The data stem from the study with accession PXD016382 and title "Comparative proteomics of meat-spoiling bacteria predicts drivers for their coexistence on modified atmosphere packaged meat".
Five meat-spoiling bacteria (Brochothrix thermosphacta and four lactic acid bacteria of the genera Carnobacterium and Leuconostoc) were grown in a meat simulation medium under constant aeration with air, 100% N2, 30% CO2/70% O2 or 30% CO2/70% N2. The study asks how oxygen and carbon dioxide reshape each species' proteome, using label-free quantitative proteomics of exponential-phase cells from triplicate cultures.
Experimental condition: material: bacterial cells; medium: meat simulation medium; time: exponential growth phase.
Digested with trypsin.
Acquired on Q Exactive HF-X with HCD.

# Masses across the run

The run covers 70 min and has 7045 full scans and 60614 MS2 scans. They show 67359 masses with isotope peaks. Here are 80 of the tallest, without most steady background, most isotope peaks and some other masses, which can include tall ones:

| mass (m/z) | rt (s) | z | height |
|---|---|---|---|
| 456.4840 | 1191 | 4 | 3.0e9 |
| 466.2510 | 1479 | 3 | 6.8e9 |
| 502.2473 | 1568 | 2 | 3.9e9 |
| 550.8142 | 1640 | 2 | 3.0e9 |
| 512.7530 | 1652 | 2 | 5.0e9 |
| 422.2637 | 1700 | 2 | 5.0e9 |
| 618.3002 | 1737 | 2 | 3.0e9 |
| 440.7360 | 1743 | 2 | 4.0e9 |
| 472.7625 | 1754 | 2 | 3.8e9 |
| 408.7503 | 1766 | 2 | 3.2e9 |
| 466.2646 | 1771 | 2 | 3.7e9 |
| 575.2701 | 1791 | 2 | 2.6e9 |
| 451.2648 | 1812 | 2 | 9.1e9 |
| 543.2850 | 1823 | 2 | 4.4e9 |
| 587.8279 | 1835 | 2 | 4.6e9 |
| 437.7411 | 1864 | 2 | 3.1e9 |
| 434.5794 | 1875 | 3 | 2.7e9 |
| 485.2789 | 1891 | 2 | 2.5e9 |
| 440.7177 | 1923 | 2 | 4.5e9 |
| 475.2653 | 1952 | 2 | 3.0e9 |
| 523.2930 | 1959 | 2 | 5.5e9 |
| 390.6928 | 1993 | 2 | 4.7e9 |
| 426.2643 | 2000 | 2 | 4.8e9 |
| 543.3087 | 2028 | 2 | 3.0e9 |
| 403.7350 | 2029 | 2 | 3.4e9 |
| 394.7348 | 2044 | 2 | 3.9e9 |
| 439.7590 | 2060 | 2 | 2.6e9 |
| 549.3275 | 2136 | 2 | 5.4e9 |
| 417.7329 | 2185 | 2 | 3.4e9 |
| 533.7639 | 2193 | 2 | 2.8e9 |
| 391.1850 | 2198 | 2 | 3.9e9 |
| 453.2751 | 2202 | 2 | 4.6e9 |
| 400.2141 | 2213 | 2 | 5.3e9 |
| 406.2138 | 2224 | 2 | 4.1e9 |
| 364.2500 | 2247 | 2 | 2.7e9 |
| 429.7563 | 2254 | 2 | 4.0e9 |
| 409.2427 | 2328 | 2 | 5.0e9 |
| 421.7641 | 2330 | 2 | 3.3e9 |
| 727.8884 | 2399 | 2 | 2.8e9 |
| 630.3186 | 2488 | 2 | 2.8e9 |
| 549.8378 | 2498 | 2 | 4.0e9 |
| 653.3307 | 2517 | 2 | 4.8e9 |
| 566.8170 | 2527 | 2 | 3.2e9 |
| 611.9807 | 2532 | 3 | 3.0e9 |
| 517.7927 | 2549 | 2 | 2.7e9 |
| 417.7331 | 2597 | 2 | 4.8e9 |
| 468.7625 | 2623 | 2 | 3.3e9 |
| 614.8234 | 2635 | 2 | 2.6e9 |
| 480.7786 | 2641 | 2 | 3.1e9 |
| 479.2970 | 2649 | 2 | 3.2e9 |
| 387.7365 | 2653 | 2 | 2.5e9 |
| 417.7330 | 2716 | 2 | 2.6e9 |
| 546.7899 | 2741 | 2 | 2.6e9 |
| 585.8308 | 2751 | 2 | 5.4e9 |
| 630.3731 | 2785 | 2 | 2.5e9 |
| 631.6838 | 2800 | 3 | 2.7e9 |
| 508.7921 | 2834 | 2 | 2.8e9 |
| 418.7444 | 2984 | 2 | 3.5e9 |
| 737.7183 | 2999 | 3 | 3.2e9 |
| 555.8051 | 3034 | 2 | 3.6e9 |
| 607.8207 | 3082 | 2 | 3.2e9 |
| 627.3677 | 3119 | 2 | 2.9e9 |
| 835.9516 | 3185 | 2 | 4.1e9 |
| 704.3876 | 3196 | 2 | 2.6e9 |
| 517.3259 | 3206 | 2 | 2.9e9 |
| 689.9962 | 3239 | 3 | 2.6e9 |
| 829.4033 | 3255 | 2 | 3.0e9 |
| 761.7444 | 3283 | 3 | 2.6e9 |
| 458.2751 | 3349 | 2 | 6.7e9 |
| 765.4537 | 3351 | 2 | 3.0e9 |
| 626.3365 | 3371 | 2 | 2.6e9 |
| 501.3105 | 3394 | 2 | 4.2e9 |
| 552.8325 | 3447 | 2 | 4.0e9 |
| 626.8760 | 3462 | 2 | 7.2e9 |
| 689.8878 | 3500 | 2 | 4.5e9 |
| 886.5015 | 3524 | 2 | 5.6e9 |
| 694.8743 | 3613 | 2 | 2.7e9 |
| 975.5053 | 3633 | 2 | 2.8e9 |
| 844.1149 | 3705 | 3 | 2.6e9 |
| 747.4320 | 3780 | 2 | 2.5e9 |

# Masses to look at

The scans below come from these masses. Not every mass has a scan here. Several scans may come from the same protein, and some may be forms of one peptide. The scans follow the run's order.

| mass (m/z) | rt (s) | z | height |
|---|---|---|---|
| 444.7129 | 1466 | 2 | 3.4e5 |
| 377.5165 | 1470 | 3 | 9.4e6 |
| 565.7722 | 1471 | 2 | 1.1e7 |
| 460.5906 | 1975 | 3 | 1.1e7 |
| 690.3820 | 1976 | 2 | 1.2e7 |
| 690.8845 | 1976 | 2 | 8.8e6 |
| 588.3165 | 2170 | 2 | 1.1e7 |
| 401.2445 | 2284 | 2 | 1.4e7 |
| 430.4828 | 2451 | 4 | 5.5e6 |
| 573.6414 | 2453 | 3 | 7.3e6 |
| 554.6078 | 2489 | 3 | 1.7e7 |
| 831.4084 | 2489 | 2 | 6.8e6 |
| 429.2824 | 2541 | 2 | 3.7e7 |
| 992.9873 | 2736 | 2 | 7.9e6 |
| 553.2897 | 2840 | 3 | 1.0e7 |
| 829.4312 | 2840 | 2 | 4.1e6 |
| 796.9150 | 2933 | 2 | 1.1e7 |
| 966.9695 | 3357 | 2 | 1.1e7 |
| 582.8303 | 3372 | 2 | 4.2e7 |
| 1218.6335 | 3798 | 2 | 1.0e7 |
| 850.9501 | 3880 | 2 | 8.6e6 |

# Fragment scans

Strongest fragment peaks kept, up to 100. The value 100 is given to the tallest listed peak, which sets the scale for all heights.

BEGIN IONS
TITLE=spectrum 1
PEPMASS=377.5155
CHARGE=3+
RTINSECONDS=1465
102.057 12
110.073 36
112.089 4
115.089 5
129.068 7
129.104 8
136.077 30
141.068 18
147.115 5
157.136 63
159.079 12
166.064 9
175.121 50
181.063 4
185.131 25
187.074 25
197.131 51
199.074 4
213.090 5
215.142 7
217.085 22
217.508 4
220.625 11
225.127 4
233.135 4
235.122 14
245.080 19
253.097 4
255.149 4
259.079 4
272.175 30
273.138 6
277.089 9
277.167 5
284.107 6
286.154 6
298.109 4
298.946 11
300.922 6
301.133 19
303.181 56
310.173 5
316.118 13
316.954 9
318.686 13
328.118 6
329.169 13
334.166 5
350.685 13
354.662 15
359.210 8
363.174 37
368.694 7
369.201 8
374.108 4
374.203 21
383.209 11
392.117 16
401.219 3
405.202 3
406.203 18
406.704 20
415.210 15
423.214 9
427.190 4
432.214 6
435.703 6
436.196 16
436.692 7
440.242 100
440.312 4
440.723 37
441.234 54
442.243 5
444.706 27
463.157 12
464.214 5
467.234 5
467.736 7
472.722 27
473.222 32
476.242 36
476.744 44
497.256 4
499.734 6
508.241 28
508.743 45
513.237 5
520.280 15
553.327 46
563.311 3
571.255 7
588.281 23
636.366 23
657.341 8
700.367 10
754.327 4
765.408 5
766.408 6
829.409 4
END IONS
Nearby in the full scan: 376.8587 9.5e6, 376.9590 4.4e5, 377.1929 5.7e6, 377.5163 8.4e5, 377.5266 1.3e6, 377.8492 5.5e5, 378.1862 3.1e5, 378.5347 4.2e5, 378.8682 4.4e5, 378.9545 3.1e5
Plausible peptides:
#1 ELYHDNSPR - 90%
Source protein: DUF4097 family beta strand repeat protein (C122C_0856, A0A9Q3SYB7)
Assignments: a1 (102.057); H immonium (110.073); R-NH3 immonium (112.089); Y immonium (136.077); y1 (175.121); a2 (215.142); b2-H2O (225.127); y2-NH3 (255.149); y2 (272.175); y6-NH3 2+ (354.662); y3 (359.210); y6 2+ (363.174); b3 (406.203); y7-H2O 2+ (435.703); y7-NH3 2+ (436.196); y7 2+ (444.706); y5-NH3 (571.255); y5 (588.281); b6-H2O (754.327)
Looks chimeric with: LADEM[+15.9949]IHQR, charge 3, m/z 376.86; its peaks: b2 (185.131); y2 (303.181); y3 (440.242); y4 (553.327); y5 (700.367); y6 (829.409)

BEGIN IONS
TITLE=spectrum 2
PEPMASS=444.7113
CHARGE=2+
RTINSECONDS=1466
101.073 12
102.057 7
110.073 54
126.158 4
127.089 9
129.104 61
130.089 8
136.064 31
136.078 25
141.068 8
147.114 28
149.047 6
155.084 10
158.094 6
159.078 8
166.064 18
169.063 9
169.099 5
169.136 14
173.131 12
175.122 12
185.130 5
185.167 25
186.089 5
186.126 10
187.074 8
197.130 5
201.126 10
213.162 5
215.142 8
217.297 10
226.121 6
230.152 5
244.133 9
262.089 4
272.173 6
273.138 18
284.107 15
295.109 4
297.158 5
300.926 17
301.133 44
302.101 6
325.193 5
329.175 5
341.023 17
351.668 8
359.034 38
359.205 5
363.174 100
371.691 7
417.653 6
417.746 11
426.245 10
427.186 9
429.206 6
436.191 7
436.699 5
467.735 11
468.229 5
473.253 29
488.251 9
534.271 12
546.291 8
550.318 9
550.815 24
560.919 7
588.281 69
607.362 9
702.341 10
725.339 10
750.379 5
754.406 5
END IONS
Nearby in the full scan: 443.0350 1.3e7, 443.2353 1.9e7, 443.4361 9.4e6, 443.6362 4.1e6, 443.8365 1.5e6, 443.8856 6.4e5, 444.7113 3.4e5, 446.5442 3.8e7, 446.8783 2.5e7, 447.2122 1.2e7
Against scan 1, the neutral mass is about 242.12 Da lighter. Recurring here: that scan's y1, y2, y3, y5 and y6 2+.
Plausible peptides:
#1 YHDNSPR - 90%
Source protein: DUF4097 family beta strand repeat protein (C122C_0856, A0A9Q3SYB7)
Assignments: H immonium (110.073); Y immonium (136.078); y1-NH3 (158.094); y1 (175.122); y2 (272.173); a2 (273.138); b2 (301.133); y3 (359.205); y6 2+ (363.174); p-NH3 2+ (436.191); y4 (473.253); y5 (588.281); y6 (725.339)

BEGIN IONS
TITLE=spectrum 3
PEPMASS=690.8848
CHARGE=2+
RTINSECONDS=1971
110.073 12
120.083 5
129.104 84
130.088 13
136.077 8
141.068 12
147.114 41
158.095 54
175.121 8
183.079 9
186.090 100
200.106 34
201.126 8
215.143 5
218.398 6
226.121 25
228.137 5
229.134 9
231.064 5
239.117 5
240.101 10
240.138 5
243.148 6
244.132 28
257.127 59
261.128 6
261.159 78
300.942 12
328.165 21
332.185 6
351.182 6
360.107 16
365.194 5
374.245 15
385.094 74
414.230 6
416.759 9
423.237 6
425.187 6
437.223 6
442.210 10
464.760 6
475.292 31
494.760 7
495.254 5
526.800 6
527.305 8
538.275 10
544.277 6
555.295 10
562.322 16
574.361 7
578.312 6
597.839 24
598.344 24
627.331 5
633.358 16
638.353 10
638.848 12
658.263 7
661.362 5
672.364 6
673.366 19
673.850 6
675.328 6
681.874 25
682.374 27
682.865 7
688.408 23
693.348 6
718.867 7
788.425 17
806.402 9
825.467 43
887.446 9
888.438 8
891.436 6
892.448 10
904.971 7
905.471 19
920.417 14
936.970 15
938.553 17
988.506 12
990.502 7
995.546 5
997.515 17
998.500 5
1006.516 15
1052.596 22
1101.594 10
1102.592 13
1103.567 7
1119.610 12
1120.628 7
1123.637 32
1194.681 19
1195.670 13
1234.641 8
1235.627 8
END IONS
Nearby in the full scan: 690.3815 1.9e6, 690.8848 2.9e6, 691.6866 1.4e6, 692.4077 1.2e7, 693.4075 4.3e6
Plausible peptides:
#1 NAAANLHNVTINK with an M+1 precursor - 99%
Source protein: DUF4097 family beta strand repeat protein (C122C_0856, A0A9Q3SYB7)
Assignments: H immonium (110.073); y1-H2O (129.104); y1-NH3 (130.088); y1 (147.114); a2 (158.095); b2 (186.090); internal VT (201.126); internal TI (215.143); internal NL (228.137); a3 (229.134); b3-H2O (239.117); b3-NH3 (240.101); y2-H2O (243.148); y2-NH3 (244.132); b3 (257.127); y2 (261.159); b4 (328.165); internal HNV (351.182); y3 (374.245); b5-NH3 (425.187); b5 (442.210); y4 (475.292); b10-H2O 2+ (494.760); b10-NH3 2+ (495.254); y9 2+ (526.800); y9 2+ 13C (527.305); b6 (555.295); y10 2+ (562.322); y5 (574.361); y11 2+ (597.839); y11 2+ 13C (598.344); y12 2+ (633.358); b7-NH3 (675.328); p-NH3 2+ (681.874); p-NH3 2+ 13C (682.374); y6 (688.408); b8 (806.402); y7 (825.467); b9-NH3 (888.438); b9 (905.471); y8 (938.553); b10-H2O (988.506); b10 (1006.516); y9 (1052.596); b11-H2O (1101.594); b11-H2O 13C (1102.592); b11 (1119.610); y10 (1123.637); y11 (1194.681)

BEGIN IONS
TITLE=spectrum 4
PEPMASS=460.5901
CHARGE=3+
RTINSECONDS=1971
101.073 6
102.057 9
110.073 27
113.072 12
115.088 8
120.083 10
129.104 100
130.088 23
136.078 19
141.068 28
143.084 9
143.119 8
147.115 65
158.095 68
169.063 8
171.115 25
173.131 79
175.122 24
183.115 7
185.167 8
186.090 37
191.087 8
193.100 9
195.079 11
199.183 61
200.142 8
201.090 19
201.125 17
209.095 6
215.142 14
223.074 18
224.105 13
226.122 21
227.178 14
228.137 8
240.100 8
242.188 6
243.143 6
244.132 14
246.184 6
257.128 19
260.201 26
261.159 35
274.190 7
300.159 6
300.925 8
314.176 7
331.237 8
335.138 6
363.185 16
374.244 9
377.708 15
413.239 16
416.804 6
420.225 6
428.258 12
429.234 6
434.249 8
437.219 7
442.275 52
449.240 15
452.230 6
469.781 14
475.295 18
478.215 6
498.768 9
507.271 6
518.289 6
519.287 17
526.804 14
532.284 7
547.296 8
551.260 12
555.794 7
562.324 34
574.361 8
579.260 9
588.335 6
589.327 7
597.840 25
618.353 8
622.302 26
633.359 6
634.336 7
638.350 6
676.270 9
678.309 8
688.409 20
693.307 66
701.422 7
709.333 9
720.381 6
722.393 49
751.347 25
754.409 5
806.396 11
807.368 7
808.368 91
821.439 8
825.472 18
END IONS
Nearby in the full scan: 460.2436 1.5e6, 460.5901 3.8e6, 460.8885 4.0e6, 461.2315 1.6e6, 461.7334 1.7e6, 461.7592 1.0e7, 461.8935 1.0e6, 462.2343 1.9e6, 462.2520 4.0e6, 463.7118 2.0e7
Plausible peptides:
#1 NAAANLHNVTINK - 99%
Source protein: DUF4097 family beta strand repeat protein (C122C_0856, A0A9Q3SYB7)
Assignments: H immonium (110.073); y1-H2O (129.104); y1-NH3 (130.088); y1 (147.115); a2 (158.095); b2-NH3 (169.063); b2 (186.090); b3-NH3 (240.100); y2-NH3 (244.132); b3 (257.128); y2 (261.159); y3 (374.244); y7 2+ (413.239); internal NVTI (428.258); internal HNVT (452.230); y8 2+ (469.781); y4 (475.295); y9-NH3 2+ (518.289); y9 2+ (526.804); y10 2+ (562.324); y5 (574.361); y11-NH3 2+ (589.327); y11 2+ (597.840); y12 2+ (633.359); y6 (688.409); b8 (806.396); y7 (825.472)
Looks chimeric with: IINTDMGR, charge 2, m/z 460.24; its peaks: y1 (175.122); b2 (227.178); y3 (363.185); b4 (442.275); y4 (478.215); y5 (579.260); y6 (693.307)

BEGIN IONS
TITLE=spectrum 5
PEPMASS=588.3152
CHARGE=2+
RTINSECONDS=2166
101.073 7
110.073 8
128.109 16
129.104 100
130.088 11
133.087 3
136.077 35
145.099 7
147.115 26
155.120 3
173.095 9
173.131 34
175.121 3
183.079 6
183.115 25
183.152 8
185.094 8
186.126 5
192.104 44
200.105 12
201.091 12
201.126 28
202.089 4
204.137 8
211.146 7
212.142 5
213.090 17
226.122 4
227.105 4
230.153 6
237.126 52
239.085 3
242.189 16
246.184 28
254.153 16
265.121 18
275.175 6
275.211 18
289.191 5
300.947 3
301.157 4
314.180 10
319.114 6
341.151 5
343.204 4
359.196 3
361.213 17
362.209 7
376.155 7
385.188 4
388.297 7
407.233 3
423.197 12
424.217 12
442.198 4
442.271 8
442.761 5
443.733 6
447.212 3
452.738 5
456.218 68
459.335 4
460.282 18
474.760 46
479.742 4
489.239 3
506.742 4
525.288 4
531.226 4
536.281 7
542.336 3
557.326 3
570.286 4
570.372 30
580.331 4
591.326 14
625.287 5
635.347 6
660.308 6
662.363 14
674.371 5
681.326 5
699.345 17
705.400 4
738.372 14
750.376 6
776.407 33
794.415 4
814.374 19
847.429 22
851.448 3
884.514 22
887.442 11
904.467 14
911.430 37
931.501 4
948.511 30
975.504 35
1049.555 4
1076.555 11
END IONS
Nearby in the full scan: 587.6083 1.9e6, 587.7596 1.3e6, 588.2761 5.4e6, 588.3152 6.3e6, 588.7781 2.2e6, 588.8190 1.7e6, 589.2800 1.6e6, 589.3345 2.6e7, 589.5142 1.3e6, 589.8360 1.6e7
Plausible peptides:
#1 VTAQNAMVDVK - 99%
Source protein: DUF4097 family beta strand repeat protein (C122C_0856, A0A9Q3SYB7)
Assignments: Q immonium (101.073); y1-H2O (129.104); y1-NH3 (130.088); y1 (147.115); a2 (173.131); b2-H2O (183.115); b2 (201.126); y2 (246.184); b3-H2O (254.153); internal TAQ (301.157); y3-H2O (343.204); y3 (361.213); internal AQNA (385.188); y4-H2O (442.271); y8-H2O 2+ (443.733); y8 2+ (452.738); y4 (460.282); y9-NH3 2+ (479.742); y5 (591.326); y6 (662.363); y7 (776.407); y8-NH3 (887.442); y8 (904.467); y9 (975.504); y10 (1076.555)
Looks chimeric with: YTPDYIM[+15.9949]EK, charge 2, m/z 588.28; its peaks: b2 (265.121); y3 (423.197); y4 (536.281); y5 (699.345); y6 (814.374); y7 (911.430)

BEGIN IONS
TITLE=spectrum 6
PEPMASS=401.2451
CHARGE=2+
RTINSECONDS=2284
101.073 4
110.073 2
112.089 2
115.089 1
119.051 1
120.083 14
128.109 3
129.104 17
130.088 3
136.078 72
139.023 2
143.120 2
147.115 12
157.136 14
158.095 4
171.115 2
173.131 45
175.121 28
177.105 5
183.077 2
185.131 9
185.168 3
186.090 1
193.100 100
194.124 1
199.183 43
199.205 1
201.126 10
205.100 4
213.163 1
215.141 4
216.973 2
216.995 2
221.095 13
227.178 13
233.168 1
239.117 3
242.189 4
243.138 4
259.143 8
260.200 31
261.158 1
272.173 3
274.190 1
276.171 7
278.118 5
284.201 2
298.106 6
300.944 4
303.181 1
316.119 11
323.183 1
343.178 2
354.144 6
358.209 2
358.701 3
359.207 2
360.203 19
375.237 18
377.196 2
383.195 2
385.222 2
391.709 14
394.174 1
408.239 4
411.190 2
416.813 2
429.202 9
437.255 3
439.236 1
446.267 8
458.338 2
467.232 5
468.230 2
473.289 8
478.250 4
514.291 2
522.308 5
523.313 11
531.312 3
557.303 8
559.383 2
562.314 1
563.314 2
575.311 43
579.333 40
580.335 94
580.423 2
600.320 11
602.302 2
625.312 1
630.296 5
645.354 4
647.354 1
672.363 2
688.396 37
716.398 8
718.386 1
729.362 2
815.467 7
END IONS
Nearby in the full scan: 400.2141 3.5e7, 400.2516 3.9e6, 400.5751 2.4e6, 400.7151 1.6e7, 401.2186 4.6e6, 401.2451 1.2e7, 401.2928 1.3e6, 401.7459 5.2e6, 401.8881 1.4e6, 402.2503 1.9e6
Plausible peptides:
#1 ILEADLK - 95%
Source protein: DUF4097 family beta strand repeat protein (C122C_0856, A0A9Q3SYB7)
Assignments: y1-H2O (129.104); y1-NH3 (130.088); y1 (147.115); a2 (199.183); b2 (227.178); y2-H2O (242.189); y2 (260.200); internal EAD-H2O (298.106); internal EAD (316.119); internal LEAD (429.202); y4 (446.267); y5-H2O (557.303); y5 (575.311); y6 (688.396)
Looks chimeric with: GYGFVTR, charge 2, m/z 400.21; its peaks: y1 (175.121); b2 (221.095); y2 (276.171); b3 (278.118); y3 (375.237); y4 (522.308); y5 (579.333)

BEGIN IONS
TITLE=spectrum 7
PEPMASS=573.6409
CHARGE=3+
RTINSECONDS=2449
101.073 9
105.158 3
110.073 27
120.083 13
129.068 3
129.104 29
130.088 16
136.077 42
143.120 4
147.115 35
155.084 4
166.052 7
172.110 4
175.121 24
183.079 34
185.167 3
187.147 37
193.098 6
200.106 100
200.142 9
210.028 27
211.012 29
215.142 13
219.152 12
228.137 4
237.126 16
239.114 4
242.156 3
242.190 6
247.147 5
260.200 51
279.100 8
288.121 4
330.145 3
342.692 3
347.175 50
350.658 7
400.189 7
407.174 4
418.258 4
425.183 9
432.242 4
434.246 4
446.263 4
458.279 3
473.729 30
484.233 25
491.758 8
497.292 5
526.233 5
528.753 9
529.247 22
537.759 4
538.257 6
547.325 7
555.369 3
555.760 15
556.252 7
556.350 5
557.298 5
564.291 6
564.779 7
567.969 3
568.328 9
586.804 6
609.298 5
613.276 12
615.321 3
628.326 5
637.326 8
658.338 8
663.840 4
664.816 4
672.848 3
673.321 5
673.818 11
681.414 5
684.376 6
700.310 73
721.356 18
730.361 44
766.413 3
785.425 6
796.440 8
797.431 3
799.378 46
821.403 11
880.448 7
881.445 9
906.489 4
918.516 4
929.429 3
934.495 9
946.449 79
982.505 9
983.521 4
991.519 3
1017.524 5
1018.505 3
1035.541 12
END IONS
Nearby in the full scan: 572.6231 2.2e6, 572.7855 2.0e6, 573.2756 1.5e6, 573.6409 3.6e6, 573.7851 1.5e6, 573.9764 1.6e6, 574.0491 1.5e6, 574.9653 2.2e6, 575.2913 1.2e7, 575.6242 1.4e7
Plausible peptides:
#1 GAFRPEYLTHTADIK - 99%
Source protein: UDP-N-acetylmuramyl-tripeptide synthetase (murE, A0A9Q3SX47)
Assignments: a2 (101.073); H immonium (110.073); F immonium (120.083); b2 (129.068); y1-H2O (129.104); y1-NH3 (130.088); Y immonium (136.077); y1 (147.115); y2-H2O (242.190); y2 (260.200); internal TAD (288.121); y6 2+ (342.692); internal HTAD (425.183); b4 (432.242); y4 (446.263); p-NH3 3+ (567.969); b10 2+ (586.804); b11-H2O 2+ (628.326); b11 2+ (637.326); b6 (658.338); b12-H2O 2+ (663.840); b12 2+ (672.848); y6 (684.376); b13-H2O 2+ (721.356); b13 2+ (730.361); y7 (785.425); b7 (821.403); a8 (906.489); b8 (934.495); b9-H2O (1017.524); b9-NH3 (1018.505); b9 (1035.541)

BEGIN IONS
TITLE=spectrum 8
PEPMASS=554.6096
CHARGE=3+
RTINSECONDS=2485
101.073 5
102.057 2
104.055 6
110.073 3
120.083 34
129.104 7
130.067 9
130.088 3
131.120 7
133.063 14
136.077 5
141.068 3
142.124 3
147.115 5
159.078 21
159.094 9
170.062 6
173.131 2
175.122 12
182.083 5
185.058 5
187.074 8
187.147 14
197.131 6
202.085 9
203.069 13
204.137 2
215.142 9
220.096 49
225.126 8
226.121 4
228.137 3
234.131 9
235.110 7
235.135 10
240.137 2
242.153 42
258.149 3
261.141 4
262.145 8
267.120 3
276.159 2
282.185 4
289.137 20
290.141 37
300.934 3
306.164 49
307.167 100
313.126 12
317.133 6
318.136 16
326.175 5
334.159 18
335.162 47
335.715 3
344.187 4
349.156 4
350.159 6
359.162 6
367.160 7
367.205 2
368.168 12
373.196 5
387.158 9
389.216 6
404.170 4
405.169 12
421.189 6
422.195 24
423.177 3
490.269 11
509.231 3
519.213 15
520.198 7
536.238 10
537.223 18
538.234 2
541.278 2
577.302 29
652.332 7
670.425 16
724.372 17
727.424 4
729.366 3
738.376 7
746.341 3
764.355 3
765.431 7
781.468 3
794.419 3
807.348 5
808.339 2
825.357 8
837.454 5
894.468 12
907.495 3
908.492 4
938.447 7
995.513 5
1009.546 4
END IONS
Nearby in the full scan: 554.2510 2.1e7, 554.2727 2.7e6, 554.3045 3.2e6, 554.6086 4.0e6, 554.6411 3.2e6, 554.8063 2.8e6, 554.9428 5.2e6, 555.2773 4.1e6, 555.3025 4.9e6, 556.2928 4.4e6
Plausible peptides:
#1 DATNNHTALFSTVDR - 99%
Source protein: UDP-N-acetylmuramyl-tripeptide synthetase (murE, A0A9Q3SX47)
Assignments: H immonium (110.073); F immonium (120.083); a2 (159.078); y1 (175.122); b2 (187.074); b6-H2O 2+ (318.136); y3 (389.216); y4 (490.269); y5 (577.302); y6 (724.372); y13-H2O 2+ (729.366); y13 2+ (738.376); b8-H2O (807.348); b8-NH3 (808.339); b8 (825.357); y7 (837.454); y8 (908.492); b9 (938.447); y9 (1009.546)

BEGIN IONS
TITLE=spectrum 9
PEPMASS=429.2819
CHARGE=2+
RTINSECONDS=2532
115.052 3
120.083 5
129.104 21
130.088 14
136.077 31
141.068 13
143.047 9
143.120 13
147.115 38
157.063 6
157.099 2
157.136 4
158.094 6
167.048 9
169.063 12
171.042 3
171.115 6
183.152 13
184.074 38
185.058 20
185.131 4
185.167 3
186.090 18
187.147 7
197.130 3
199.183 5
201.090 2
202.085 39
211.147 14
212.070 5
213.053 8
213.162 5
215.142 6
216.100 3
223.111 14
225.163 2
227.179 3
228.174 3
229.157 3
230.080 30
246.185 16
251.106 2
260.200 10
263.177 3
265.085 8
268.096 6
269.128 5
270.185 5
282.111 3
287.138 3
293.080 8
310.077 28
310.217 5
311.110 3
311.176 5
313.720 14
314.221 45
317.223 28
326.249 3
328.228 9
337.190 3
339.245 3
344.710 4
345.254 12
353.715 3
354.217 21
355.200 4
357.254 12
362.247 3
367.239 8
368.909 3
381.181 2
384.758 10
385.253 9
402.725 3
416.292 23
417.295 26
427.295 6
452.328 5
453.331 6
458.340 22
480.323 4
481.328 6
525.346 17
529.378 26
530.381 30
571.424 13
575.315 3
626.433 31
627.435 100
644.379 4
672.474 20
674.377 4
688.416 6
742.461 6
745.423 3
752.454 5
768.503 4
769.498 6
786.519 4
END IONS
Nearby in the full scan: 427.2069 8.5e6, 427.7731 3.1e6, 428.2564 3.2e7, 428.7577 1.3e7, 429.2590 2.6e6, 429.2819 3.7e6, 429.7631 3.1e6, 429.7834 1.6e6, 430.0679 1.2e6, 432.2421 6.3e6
Plausible peptides:
#1 ANTLLVVK - 99%
Source protein: UDP-N-acetylmuramyl-tripeptide synthetase (murE, A0A9Q3SX47)
Assignments: y1-H2O (129.104); y1-NH3 (130.088); y1 (147.115); a2 (158.094); b2-NH3 (169.063); b2 (186.090); y2-H2O (228.174); y2-NH3 (229.157); y2 (246.185); b3-H2O (269.128); b3 (287.138); y3-NH3 (328.228); y3 (345.254); y7-H2O 2+ (384.758); y7-NH3 2+ (385.253); y4 (458.340); y5 (571.424); y6 (672.474); y7-H2O (768.503); y7-NH3 (769.498); y7 (786.519)

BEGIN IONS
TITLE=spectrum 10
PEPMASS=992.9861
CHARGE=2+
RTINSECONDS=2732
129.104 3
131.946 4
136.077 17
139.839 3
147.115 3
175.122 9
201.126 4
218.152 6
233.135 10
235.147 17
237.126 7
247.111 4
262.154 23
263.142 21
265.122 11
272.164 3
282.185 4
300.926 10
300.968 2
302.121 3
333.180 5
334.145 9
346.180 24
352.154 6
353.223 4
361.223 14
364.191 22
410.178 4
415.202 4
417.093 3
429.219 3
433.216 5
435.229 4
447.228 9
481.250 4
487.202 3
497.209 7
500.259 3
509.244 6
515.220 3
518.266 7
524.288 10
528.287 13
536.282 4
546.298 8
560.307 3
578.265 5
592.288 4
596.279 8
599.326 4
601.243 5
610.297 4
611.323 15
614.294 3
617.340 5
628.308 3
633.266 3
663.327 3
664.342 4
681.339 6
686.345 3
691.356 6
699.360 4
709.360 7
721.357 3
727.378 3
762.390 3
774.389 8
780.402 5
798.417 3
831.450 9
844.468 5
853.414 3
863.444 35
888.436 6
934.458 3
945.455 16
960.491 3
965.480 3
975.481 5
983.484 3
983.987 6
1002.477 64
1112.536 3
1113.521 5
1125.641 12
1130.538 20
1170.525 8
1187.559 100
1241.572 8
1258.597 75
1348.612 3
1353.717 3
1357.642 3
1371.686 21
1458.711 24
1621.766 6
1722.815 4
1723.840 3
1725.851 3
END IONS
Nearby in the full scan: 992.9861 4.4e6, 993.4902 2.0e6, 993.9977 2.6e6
Plausible peptides:
#1 VYTYSLAGQGGNYSYVSR - 99%
Source protein: UDP-N-acetylmuramyl-tripeptide synthetase (murE, A0A9Q3SX47)
Assignments: Y immonium (136.077); y1 (175.122); internal SL (201.126); a2 (235.147); internal YT-CO (237.126); internal YT-H2O (247.111); y2 (262.154); b2 (263.142); internal YT (265.122); internal SLA (272.164); internal TYS-H2O (334.145); b3-H2O (346.180); internal TYS (352.154); y3 (361.223); b3 (364.191); internal YSLA (435.229); b4-H2O (509.244); internal YTYS (515.220); y4 (524.288); b5-H2O (596.279); y5 (611.323); b5 (614.294); y13 2+ (686.345); b6-H2O (709.360); y14-NH3 2+ (721.357); b6 (727.378); y6 (774.389); b7-H2O (780.402); b7 (798.417); y16-NH3 2+ (853.414); y7 (888.436); y17-H2O 2+ (934.458); y8 (945.455); b9-H2O (965.480); b9 (983.484); p-H2O 2+ (983.987); y9 (1002.477); y10-H2O (1112.536); y10-NH3 (1113.521); y10 (1130.538); y11-NH3 (1170.525); y11 (1187.559); y12-NH3 (1241.572); y12 (1258.597); b13-NH3 (1357.642); y13 (1371.686); y14 (1458.711); y15 (1621.766); y16 (1722.815); b16 (1723.840)

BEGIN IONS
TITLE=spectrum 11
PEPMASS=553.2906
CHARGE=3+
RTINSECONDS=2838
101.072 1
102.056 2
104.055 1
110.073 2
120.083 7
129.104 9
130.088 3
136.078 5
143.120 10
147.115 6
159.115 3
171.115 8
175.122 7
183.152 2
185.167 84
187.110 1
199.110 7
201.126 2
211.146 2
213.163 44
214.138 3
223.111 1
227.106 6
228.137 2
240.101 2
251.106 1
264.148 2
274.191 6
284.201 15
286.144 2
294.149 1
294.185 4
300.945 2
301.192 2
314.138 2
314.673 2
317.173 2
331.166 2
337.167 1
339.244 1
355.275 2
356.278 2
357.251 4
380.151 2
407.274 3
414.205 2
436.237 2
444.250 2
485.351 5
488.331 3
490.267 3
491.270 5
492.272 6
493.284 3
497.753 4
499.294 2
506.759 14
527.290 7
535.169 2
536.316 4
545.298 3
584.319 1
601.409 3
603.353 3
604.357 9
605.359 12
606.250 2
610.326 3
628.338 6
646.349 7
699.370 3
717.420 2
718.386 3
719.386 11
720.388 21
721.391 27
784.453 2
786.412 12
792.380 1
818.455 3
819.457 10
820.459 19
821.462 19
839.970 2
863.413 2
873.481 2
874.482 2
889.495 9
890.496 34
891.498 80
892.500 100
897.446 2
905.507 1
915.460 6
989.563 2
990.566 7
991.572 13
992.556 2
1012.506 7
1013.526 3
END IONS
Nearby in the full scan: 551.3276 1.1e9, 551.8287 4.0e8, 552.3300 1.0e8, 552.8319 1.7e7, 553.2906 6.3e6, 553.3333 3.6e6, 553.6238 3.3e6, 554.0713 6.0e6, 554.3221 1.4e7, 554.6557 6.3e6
Plausible peptides:
#1 KSDLTTPESYELFK - 90%
Source protein: UDP-N-acetylmuramyl-tripeptide synthetase (murE, A0A9Q3SX47)
Assignments: E immonium (102.056); F immonium (120.083); y1-H2O (129.104); y1-NH3 (130.088); Y immonium (136.078); y1 (147.115); b2-NH3 (199.110); b5-H2O 2+ (264.148); y2 (294.185); b3-NH3 (314.138); b6-H2O 2+ (314.673); b3 (331.166); y3 (407.274); b4 (444.250); y8-H2O 2+ (497.753); y8 2+ (506.759); b5-H2O (527.290); y4 (536.316); b5 (545.298); b6-H2O (628.338); b6 (646.349); y5 (699.370); y6 (786.412); y7-H2O (897.446); y7 (915.460); y8 (1012.506)

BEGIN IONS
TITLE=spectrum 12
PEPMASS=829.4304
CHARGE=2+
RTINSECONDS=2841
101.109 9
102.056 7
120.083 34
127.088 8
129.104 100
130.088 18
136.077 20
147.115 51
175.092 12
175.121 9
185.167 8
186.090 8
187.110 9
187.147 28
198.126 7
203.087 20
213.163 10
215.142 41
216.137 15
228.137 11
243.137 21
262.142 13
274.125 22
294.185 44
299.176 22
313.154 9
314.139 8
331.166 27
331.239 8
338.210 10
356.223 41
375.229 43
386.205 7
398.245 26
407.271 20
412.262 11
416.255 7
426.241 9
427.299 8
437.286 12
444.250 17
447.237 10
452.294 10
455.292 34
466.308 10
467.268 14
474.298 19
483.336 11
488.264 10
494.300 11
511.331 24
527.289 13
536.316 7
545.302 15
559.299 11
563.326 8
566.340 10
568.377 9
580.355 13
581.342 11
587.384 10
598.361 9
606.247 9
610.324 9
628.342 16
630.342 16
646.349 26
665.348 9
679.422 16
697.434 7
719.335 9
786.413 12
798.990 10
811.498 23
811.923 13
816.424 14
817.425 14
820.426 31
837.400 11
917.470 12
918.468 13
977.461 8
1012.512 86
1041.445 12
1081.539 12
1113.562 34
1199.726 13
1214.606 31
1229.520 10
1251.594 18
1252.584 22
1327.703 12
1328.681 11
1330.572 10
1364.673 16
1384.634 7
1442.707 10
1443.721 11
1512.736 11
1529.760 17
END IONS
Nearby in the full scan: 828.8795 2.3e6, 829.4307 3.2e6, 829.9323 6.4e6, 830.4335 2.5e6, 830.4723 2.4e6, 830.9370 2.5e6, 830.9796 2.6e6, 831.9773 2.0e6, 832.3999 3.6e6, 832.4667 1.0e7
The same neutral mass as scan 11, in a different charge state and at about the same time. Recurring here: that scan's b5, b6, y1, y2, y3, y4, y6 and y8.
Plausible peptides:
#1 KSDLTTPESYELFK - 99%
Source protein: UDP-N-acetylmuramyl-tripeptide synthetase (murE, A0A9Q3SX47)
Assignments: a1 (101.109); E immonium (102.056); F immonium (120.083); y1-H2O (129.104); y1-NH3 (130.088); Y immonium (136.077); y1 (147.115); b2-H2O (198.126); b2 (216.137); y2 (294.185); b3-H2O (313.154); b3-NH3 (314.139); b3 (331.166); y3 (407.271); a4 (416.255); b4-H2O (426.241); b4 (444.250); b5-H2O (527.289); y4 (536.316); b5 (545.302); internal PESYE (606.247); b6-H2O (628.342); b6 (646.349); internal PESYEL (719.335); y6 (786.413); p-H2O 2+ (820.426); y8 (1012.512); y9 (1113.562); y10 (1214.606); b11 (1251.594); y11 (1327.703); b12 (1364.673); y13-NH3 (1512.736); y13 (1529.760)
Looks chimeric with: AMAMGDYTWAAGGQAR, charge 2, m/z 828.88; its peaks: y1 (175.121); b2 (203.087); b3 (274.125); y5 (488.264); y6 (559.299); y7 (630.342); y8 (816.424); y9 (917.470); y12 (1252.584)

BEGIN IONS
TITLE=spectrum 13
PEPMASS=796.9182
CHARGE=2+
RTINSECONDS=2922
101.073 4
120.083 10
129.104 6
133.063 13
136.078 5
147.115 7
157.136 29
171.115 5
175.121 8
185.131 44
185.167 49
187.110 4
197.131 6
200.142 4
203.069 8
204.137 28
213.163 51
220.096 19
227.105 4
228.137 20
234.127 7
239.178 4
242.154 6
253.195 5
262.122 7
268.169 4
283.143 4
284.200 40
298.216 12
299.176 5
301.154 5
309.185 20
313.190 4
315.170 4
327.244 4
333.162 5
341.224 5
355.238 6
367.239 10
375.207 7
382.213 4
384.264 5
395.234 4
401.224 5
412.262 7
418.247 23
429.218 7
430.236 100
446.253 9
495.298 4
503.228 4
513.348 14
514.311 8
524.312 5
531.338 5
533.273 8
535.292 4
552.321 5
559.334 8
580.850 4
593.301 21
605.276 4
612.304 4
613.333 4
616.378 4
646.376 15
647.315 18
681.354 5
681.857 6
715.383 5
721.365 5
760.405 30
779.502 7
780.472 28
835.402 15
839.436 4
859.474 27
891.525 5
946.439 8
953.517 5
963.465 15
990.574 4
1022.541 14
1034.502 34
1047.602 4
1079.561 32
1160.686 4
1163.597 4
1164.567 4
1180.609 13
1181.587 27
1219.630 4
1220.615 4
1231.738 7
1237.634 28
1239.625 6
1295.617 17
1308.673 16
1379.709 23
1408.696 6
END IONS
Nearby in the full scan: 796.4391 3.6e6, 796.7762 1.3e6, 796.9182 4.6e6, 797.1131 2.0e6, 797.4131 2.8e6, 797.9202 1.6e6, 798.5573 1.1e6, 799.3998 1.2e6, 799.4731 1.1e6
Plausible peptides:
#1 ALLNFAQNQYPEGK - 99%
Source protein: UDP-N-acetylmuramyl-tripeptide synthetase (murE, A0A9Q3SX47)
Assignments: Q immonium (101.073); F immonium (120.083); y1-H2O (129.104); Y immonium (136.078); y1 (147.115); a2 (157.136); b2 (185.131); y2-NH3 (187.110); y2 (204.137); b3 (298.216); y3-H2O (315.170); internal NFA (333.162); internal LLN (341.224); internal LNF (375.207); a4 (384.264); b4-NH3 (395.234); b4 (412.262); y4 (430.236); internal NQYP (503.228); a5 (531.338); b5 (559.334); y5 (593.301); y6 (721.365); y7 (835.402); y8-NH3 (946.439); y8 (963.465); y9 (1034.502); b10 (1163.597); y10 (1181.587); y11 (1295.617); y12 (1408.696)
Looks chimeric with: IVAAGTGYVLNDGSVR, charge 2, m/z 796.43; its peaks: y1 (175.121); b2 (213.163); b3 (284.200); b4 (355.238); y4 (418.247); y5 (533.273); y6 (647.315); y7 (760.405); y8 (859.474); y9 (1022.541); y10 (1079.561); y11 (1180.609); y12 (1237.634); y13 (1308.673); y14 (1379.709)

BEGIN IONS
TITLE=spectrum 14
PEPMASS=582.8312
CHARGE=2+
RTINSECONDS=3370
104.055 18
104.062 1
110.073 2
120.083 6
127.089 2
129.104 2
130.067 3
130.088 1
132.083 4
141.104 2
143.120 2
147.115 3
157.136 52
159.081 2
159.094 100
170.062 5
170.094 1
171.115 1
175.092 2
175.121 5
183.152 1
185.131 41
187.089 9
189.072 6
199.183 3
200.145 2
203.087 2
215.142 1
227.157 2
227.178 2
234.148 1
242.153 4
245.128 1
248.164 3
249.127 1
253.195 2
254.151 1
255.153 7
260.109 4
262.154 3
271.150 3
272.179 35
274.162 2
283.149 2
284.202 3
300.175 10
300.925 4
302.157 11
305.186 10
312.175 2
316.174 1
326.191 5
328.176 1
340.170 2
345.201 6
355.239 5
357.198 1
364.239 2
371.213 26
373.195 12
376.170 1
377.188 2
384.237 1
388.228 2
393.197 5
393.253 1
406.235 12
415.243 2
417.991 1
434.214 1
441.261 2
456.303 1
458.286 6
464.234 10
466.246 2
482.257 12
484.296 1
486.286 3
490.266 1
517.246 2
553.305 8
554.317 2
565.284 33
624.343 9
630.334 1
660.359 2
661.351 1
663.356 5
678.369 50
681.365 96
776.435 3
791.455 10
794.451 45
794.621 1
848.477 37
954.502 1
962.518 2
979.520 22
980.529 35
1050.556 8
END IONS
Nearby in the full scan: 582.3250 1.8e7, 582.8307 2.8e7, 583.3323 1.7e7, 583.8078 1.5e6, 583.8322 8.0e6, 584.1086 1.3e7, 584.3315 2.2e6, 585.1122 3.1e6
Plausible peptides:
#1 ALWIGAFTGTK - 99%
Source protein: UDP-N-acetylmuramyl-tripeptide synthetase (murE, A0A9Q3SX47)
Assignments: F immonium (120.083); y1-H2O (129.104); y1-NH3 (130.088); internal IG-CO (143.120); y1 (147.115); a2 (157.136); W immonium (159.094); internal IG (171.115); b2 (185.131); internal IGA (242.153); y2 (248.164); internal FT (249.127); internal LW-CO (272.179); internal LW (300.175); y3 (305.186); internal WIG (357.198); b3 (371.213); internal GAFT (377.188); y4-H2O (388.228); y4 (406.235); a4 (456.303); y9-NH3 2+ (482.257); b4 (484.296); y5 (553.305); y6 (624.343); y7-H2O (663.356); y7 (681.365); y8-H2O (776.435); y8 (794.451); y9-H2O (962.518); y9 (980.529)

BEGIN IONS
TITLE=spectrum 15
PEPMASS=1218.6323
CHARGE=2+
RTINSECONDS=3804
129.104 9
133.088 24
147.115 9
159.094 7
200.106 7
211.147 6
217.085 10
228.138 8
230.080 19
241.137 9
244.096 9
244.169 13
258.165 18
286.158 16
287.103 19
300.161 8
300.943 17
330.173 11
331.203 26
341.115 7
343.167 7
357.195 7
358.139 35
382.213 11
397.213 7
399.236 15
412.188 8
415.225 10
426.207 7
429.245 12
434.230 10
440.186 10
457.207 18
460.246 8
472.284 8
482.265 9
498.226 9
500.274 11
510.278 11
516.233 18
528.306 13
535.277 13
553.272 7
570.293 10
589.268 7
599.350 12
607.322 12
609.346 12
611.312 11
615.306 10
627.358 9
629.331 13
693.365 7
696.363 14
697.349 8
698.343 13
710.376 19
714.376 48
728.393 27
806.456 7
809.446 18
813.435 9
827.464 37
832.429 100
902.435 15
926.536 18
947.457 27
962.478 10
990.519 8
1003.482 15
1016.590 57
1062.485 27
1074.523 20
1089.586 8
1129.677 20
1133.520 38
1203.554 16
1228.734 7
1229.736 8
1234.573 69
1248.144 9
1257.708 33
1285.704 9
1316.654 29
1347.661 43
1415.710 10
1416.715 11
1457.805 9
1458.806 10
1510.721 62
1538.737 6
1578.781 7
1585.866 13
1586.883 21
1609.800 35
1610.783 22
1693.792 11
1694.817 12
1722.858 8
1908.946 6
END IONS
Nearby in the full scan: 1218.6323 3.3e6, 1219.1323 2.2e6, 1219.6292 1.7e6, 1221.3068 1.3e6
Plausible peptides:
#1 VVSELADIVYLTADDPQFESPK - 99%
Source protein: UDP-N-acetylmuramyl-tripeptide synthetase (murE, A0A9Q3SX47)
Assignments: y1-H2O (129.104); y1 (147.115); internal SE (217.085); y2 (244.169); internal LAD (300.161); y3 (331.203); b4-H2O (397.213); b4 (415.225); y4 (460.246); b5 (528.306); internal PQFES (589.268); b6 (599.350); y5 (607.322); b7-H2O (696.363); b7 (714.376); b8-H2O (809.446); b8 (827.464); y7 (832.429); b9 (926.536); y8 (947.457); y9 (1062.485); b10 (1089.586); y10 (1133.520); y11 (1234.573); b12-H2O (1285.704); y12 (1347.661); y13 (1510.721); y14 (1609.800); y15 (1722.858); y17 (1908.946)

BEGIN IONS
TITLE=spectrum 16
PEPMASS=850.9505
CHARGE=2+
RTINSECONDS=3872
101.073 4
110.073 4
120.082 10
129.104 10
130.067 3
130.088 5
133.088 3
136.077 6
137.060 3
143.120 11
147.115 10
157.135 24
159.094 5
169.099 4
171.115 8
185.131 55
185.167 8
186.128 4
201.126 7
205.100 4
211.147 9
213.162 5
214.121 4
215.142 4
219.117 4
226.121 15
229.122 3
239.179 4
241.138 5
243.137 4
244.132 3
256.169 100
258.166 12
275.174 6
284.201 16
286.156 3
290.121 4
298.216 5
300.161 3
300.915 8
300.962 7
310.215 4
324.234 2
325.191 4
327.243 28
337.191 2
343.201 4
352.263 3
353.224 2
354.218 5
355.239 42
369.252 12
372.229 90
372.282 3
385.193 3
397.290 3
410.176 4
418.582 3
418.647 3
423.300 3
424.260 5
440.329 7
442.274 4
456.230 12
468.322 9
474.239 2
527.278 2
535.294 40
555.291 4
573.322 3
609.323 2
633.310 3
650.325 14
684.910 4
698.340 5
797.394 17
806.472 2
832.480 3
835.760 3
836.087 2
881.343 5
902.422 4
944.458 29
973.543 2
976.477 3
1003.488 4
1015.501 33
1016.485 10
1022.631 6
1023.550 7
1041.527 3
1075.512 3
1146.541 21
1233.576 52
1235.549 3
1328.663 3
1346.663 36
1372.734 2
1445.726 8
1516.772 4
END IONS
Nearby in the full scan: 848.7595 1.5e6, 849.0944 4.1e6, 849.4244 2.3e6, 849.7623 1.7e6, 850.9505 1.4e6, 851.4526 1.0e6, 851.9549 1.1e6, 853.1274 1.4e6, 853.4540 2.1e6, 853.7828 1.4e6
Plausible peptides:
#1 ALAVLSMAFFDYPQK - 99%
Source protein: UDP-N-acetylmuramyl-tripeptide synthetase (murE, A0A9Q3SX47)
Assignments: Q immonium (101.073); F immonium (120.082); y1-H2O (129.104); y1-NH3 (130.088); Y immonium (136.077); internal AV-CO (143.120); y1 (147.115); a2 (157.135); internal AV (171.115); b2 (185.131); internal VL-CO (185.167); internal LS (201.126); internal VL (213.162); internal AF (219.117); internal PQ (226.121); b3 (256.169); y2 (275.174); internal LAV (284.201); internal SMA (290.121); a4 (327.243); y3-H2O (354.218); b4 (355.239); y3 (372.229); internal FFD (410.176); a5 (440.329); b5 (468.322); y4 (535.294); y5 (650.325); y6 (797.394); y7 (944.458); y8 (1015.501); y9 (1146.541); y10 (1233.576); y11-H2O (1328.663); y11 (1346.663); y12 (1445.726); y13 (1516.772)

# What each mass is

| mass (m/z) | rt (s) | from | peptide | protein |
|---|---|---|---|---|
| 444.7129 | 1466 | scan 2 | YHDNSPR | DUF4097 family beta strand repeat protein (A0A9Q3SYB7) |
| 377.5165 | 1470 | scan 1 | ELYHDNSPR | DUF4097 family beta strand repeat protein (A0A9Q3SYB7) |
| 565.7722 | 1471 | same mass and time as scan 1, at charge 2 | ELYHDNSPR | DUF4097 family beta strand repeat protein (A0A9Q3SYB7) |
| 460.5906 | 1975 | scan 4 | NAAANLHNVTINK | DUF4097 family beta strand repeat protein (A0A9Q3SYB7) |
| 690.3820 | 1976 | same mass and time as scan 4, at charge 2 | NAAANLHNVTINK | DUF4097 family beta strand repeat protein (A0A9Q3SYB7) |
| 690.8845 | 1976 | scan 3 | NAAANLHNVTINK with an M+1 precursor | DUF4097 family beta strand repeat protein (A0A9Q3SYB7) |
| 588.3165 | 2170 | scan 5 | VTAQNAMVDVK | DUF4097 family beta strand repeat protein (A0A9Q3SYB7) |
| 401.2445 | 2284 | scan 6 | ILEADLK | DUF4097 family beta strand repeat protein (A0A9Q3SYB7) |
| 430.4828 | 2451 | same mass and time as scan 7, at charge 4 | GAFRPEYLTHTADIK | murE |
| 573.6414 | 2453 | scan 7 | GAFRPEYLTHTADIK | murE |
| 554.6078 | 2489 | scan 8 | DATNNHTALFSTVDR | murE |
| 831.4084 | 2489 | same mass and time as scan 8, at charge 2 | DATNNHTALFSTVDR | murE |
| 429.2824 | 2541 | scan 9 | ANTLLVVK | murE |
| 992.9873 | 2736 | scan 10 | VYTYSLAGQGGNYSYVSR | murE |
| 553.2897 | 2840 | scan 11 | KSDLTTPESYELFK | murE |
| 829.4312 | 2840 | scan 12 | KSDLTTPESYELFK | murE |
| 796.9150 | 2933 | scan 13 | ALLNFAQNQYPEGK | murE |
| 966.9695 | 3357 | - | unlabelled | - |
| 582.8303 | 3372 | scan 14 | ALWIGAFTGTK | murE |
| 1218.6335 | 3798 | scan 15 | VVSELADIVYLTADDPQFESPK | murE |
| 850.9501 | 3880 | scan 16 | ALAVLSMAFFDYPQK | murE |

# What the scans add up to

- Scans 1, 2, 3, 4, 5 and 6: 5 peptides of DUF4097 family beta strand repeat protein (C122C_0856, A0A9Q3SYB7). These scans cover residues 121-129, 176-199 and 218-224 of its 295 residues.
- Scans 7, 8, 9, 10, 11, 12, 13, 14, 15 and 16: 9 peptides of UDP-N-acetylmuramyl-tripeptide synthetase (murE, A0A9Q3SX47). These scans cover residues 40-62, 85-110, 125-139, 150-163, 256-273, 363-376 and 398-419 of its 491 residues.